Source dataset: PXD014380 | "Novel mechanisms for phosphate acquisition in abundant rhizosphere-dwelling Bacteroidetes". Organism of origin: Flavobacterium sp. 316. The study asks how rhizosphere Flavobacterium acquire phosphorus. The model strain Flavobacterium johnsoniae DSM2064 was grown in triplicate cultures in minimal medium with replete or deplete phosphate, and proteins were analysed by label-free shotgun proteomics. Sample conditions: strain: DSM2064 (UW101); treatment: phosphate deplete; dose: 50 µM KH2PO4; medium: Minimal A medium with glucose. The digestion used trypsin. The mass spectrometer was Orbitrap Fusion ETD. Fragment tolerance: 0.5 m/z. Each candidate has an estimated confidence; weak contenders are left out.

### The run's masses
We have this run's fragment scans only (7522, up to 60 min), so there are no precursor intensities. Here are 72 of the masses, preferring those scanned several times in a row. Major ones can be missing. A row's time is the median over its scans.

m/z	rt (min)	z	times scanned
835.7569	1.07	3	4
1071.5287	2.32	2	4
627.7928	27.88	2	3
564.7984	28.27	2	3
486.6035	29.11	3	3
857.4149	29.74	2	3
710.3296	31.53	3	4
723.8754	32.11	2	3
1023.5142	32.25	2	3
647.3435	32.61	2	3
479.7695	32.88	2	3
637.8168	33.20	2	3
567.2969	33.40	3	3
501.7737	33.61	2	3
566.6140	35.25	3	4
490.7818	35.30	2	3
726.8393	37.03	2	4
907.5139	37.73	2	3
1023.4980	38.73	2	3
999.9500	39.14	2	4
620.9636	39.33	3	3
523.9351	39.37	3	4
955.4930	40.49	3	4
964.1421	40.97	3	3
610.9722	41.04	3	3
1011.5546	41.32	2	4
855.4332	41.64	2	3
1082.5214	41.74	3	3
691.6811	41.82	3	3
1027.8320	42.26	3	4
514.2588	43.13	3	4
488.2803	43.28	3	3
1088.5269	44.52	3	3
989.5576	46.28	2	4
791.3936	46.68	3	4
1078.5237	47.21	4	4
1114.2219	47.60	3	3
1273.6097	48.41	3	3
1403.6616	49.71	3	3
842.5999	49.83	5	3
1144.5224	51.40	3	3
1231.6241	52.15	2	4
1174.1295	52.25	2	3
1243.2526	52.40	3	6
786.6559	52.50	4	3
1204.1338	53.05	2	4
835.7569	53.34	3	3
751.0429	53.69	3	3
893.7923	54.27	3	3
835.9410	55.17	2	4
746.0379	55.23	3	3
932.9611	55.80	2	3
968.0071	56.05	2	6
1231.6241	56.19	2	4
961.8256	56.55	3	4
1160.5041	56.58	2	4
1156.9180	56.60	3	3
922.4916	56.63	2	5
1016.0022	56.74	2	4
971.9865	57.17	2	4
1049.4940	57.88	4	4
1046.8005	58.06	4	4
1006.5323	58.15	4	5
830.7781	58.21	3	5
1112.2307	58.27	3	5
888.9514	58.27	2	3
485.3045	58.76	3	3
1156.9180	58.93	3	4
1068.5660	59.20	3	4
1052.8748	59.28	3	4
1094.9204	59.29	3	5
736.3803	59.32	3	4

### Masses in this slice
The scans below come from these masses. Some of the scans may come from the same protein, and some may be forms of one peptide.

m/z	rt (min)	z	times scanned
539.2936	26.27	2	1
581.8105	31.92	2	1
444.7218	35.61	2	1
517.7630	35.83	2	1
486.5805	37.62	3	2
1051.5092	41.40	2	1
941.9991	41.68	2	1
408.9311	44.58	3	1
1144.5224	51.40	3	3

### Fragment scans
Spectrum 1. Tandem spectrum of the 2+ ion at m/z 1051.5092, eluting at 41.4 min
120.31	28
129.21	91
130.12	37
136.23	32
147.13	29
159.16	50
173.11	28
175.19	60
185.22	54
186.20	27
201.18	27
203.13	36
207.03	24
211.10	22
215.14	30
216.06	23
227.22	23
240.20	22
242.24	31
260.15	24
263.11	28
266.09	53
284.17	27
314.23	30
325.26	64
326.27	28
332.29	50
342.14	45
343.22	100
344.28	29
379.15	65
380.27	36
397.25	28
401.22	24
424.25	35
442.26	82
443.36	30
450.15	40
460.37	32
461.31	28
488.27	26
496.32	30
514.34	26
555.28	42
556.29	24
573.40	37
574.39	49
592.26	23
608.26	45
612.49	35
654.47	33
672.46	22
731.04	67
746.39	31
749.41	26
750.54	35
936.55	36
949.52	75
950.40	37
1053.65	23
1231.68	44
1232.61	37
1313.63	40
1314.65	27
Peptide: SATTVMVVSGGYPEDFEKGK
Estimated probability: 90%
Protein: Phosphoribosylamine--glycine ligase (purD, A0ABY0LBZ9, Flavobacterium anhuiense)
Explained peaks: 147.13 y1, 332.29 y3, 461.31 y4, 608.26 y5, 949.52 y8, 1313.63 y12, 159.16 b2, 260.15 b3, 460.37 b5, 129.21 y1-H2O, 314.23 y3-H2O, 242.24 b3-H2O, 343.22 b4-H2O, 442.26 b5-H2O, 573.40 b6-H2O, 672.46 b7-H2O, 120.31 Imm-F, 136.23 Imm-Y, 950.40 y8 iso1, 1314.65 y12 iso1

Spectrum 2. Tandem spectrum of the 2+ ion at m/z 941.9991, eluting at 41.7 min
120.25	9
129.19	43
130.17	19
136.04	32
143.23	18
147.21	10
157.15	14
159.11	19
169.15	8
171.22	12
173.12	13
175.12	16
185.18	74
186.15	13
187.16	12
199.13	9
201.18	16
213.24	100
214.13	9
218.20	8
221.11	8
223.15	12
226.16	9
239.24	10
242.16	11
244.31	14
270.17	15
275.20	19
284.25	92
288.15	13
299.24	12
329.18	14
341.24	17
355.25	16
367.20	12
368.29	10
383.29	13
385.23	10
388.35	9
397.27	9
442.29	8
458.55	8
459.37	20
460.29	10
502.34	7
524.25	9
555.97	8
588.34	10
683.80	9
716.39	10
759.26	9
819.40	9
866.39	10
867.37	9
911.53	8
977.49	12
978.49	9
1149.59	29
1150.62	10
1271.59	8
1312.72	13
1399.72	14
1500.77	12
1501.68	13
Peptide: VIAVTSYGDDFQQAIKK
Estimated probability: 99%
Protein: Phosphoribosylamine--glycine ligase (purD, A0ABY0LBZ9, Flavobacterium anhuiense)
Explained peaks: 147.21 y1, 275.20 y2, 388.35 y3, 459.37 y4, 977.49 y8, 1149.59 y10, 1312.72 y11, 1399.72 y12, 1500.77 y13, 213.24 b2, 284.25 b3, 383.29 b4, 129.19 y1-H2O, 442.29 y4-NH3, 716.39 b7-H2O, 185.18 a2, 355.25 a4, 120.25 Imm-F, 136.04 Imm-Y, 978.49 y8 iso1, 1501.68 y13 iso1

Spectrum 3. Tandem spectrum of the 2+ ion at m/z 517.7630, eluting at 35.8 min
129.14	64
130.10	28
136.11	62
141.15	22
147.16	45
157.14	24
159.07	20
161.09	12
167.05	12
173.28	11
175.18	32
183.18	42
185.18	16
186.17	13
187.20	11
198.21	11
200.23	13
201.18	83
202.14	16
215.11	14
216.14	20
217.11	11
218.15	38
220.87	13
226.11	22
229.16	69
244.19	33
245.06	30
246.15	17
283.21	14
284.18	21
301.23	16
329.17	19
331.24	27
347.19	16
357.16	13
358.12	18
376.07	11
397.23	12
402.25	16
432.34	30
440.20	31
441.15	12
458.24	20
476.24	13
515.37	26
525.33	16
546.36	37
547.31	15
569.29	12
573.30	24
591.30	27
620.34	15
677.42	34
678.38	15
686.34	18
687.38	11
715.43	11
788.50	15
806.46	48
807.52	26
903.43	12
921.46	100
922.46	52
Peptide: IDEMNTLAK
Estimated probability: 99%
Protein: Alpha/beta hydrolase (SAMN02927916_1056, A0ABY0LG76, Flavobacterium anhuiense)
Explained peaks: 147.16 y1, 218.15 y2, 331.24 y3, 432.34 y4, 546.36 y5, 677.42 y6, 806.46 y7, 921.46 y8, 229.16 b2, 358.12 b3, 129.14 y1-H2O, 200.23 y2-H2O, 903.43 y8-H2O, 686.34 b6-H2O, 201.18 a2, 547.31 y5 iso1, 678.38 y6 iso1, 807.52 y7 iso1, 922.46 y8 iso1

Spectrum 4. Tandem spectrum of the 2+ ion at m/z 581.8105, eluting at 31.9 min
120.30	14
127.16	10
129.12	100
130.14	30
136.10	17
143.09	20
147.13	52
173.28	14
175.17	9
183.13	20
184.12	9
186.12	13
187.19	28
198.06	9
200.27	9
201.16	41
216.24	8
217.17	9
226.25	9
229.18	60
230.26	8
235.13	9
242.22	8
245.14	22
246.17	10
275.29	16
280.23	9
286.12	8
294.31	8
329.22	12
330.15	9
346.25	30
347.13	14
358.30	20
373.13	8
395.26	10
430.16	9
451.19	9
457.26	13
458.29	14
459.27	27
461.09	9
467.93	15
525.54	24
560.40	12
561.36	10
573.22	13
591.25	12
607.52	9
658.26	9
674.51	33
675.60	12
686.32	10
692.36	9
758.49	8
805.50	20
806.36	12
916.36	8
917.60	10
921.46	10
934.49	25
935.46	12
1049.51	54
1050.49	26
Compared with scan 3, this peptide measures about 128.10 Da heavier. Recurring here: scan 3's b2, b3 and y1. Shifted by that mass: that scan's y2 to 346.25 (y3 here), y3 to 459.27 (y4 here), y4 to 560.40 (y5 here), y5 to 674.51 (y6 here), y6 to 805.50 (y7 here).
Peptide: IDEMNTLAKK
Estimated probability: 99%
Protein: Alpha/beta hydrolase (SAMN02927916_1056, A0ABY0LG76, Flavobacterium anhuiense)
Explained peaks: 147.13 y1, 275.29 y2, 346.25 y3, 459.27 y4, 560.40 y5, 674.51 y6, 805.50 y7, 934.49 y8, 467.93 y8++, 1049.51 y9, 525.54 y9++, 229.18 b2, 358.30 b3, 129.12 y1-H2O, 686.32 b6-H2O, 201.16 a2, 675.60 y6 iso1, 806.36 y7 iso1, 935.46 y8 iso1, 1050.49 y9 iso1

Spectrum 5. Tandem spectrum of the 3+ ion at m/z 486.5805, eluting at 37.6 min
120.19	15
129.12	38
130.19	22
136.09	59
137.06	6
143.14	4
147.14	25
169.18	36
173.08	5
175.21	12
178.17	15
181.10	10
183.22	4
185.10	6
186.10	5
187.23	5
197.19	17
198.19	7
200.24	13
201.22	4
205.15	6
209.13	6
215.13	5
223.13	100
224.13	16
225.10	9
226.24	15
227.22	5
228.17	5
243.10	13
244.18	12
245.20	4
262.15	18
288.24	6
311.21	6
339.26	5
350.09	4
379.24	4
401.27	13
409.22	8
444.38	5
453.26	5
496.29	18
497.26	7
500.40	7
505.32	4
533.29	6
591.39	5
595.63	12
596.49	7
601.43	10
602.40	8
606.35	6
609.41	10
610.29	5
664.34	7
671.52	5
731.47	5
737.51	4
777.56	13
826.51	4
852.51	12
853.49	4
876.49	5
Peptide: SYQNIDKLSFDK
Estimated probability: 99%
Protein: Phosphoribosylamine--glycine ligase (purD, A0ABY0LBZ9, Flavobacterium anhuiense)
Explained peaks: 147.14 y1, 262.15 y2, 409.22 y3, 205.15 y3++, 496.29 y4, 609.41 y5, 737.51 y6, 852.51 y7, 379.24 b3, 606.35 b5, 129.12 y1-H2O, 591.39 y5-H2O, 223.13 a2, 120.19 Imm-F, 136.09 Imm-Y, 497.26 y4 iso1, 610.29 y5 iso1, 853.49 y7 iso1

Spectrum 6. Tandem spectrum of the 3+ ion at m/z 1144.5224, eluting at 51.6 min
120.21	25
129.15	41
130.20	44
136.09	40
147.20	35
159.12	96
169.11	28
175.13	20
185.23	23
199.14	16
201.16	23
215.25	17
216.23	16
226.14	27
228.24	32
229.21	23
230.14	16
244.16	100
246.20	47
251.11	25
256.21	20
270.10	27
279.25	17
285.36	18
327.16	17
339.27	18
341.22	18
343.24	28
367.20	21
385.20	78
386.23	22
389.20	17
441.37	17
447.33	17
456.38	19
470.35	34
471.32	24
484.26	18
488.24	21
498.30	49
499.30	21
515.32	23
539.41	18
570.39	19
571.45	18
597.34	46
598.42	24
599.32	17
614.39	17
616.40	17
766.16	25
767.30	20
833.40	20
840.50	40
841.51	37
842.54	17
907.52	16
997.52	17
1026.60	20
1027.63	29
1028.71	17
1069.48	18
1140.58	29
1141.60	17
Peptide: no reliable match

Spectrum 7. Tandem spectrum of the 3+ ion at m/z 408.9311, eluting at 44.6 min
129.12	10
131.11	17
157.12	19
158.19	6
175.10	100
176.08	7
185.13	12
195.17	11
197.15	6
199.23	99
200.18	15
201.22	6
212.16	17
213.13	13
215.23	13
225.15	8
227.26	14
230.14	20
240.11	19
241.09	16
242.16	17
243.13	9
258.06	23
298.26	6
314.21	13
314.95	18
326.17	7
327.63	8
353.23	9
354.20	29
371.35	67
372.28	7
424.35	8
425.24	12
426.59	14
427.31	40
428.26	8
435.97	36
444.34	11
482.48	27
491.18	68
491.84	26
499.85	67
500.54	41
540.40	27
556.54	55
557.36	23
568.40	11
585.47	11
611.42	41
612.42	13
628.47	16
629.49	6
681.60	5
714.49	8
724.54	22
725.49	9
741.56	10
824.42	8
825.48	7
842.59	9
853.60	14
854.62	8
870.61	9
Peptide: LLQELAILRR
Estimated probability: 99%
Protein: S-adenosylmethionine synthase (metK, A0A444W366, Flavobacterium anhuiense)
Explained peaks: 175.10 y1, 444.34 y3, 628.47 y5, 314.95 y5++, 741.56 y6, 371.35 y6++, 870.61 y7, 435.97 y7++, 499.85 y8++, 556.54 y9++, 227.26 b2, 157.12 y1-H2O, 314.21 y2-NH3, 540.40 y4-NH3, 199.23 a2, 629.49 y5 iso1

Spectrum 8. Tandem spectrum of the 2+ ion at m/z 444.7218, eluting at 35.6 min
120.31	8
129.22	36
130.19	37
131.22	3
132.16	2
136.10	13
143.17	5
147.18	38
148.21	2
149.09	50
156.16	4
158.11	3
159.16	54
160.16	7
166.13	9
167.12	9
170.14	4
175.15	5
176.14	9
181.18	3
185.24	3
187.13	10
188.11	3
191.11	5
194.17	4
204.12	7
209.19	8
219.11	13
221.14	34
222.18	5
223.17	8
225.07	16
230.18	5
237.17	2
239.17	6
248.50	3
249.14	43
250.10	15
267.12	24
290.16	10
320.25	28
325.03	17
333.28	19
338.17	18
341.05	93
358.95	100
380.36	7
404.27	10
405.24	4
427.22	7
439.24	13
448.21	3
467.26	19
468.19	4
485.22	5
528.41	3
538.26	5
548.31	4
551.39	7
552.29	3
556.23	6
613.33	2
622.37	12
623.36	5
Peptide: EHAFAWK
Estimated probability: 99%
Protein: Phosphoribosylamine--glycine ligase (purD, A0ABY0LBZ9, Flavobacterium anhuiense)
Explained peaks: 147.18 y1, 333.28 y2, 404.27 y3, 551.39 y4, 622.37 y5, 267.12 b2, 338.17 b3, 485.22 b4, 556.23 b5, 129.22 y1-H2O, 249.14 b2-H2O, 320.25 b3-H2O, 467.26 b4-H2O, 538.26 b5-H2O, 239.17 a2, 159.16 Imm-W, 405.24 y3 iso1, 468.19 b4-H2O iso1, 623.36 y5 iso1

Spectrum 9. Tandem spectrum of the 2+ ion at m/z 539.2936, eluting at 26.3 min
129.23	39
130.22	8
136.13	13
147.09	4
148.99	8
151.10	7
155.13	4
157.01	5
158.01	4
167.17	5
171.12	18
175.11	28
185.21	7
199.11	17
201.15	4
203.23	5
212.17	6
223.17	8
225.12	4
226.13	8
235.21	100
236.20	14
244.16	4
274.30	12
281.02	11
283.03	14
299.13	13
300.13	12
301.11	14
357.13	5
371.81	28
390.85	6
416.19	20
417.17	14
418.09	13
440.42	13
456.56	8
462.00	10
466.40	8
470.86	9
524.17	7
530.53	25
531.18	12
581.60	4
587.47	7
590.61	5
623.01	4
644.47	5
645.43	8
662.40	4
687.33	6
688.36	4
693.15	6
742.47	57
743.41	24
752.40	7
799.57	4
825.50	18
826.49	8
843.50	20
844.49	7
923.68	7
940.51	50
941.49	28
Peptide: HPTPNDIKR
Estimated probability: 99%
Protein: Peptidase M1 membrane alanine aminopeptidase domain-containing protein (BB050_01412, A0AAC9D152, Flavobacterium anhuiense)
Explained peaks: 175.11 y1, 416.19 y3, 531.18 y4, 742.47 y6, 371.81 y6++, 843.50 y7, 940.51 y8, 470.86 y8++, 235.21 b2, 274.30 b5++, 662.40 b6, 157.01 y1-H2O, 825.50 y7-H2O, 530.53 p-H2O++, 743.41 y6 iso1, 826.49 y7-H2O iso1, 844.49 y7 iso1, 941.49 y8 iso1

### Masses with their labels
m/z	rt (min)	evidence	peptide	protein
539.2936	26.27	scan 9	HPTPNDIKR	Peptidase M1 membrane alanine aminopeptidase domain-containing protein (A0AAC9D152)
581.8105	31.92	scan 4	IDEMNTLAKK	Alpha/beta hydrolase (A0ABY0LG76)
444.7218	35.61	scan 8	EHAFAWK	purD
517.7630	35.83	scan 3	IDEMNTLAK	Alpha/beta hydrolase (A0ABY0LG76)
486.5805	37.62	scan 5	SYQNIDKLSFDK	purD
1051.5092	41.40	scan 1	SATTVMVVSGGYPEDFEKGK	purD
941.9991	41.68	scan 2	VIAVTSYGDDFQQAIKK	purD
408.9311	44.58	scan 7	LLQELAILRR	metK
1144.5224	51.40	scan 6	unknown	-

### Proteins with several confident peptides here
- Scans 1, 2, 5 and 8: 4 peptides of Phosphoribosylamine--glycine ligase (purD, A0ABY0LBZ9, Flavobacterium anhuiense). These scans cover residues 12-18, 333-352 and 384-412 of its 424 residues.
- Scans 3 and 4: 2 peptides of Alpha/beta hydrolase (SAMN02927916_1056, A0ABY0LG76, Flavobacterium anhuiense). These scans cover residues 377-386 of its 388 residues.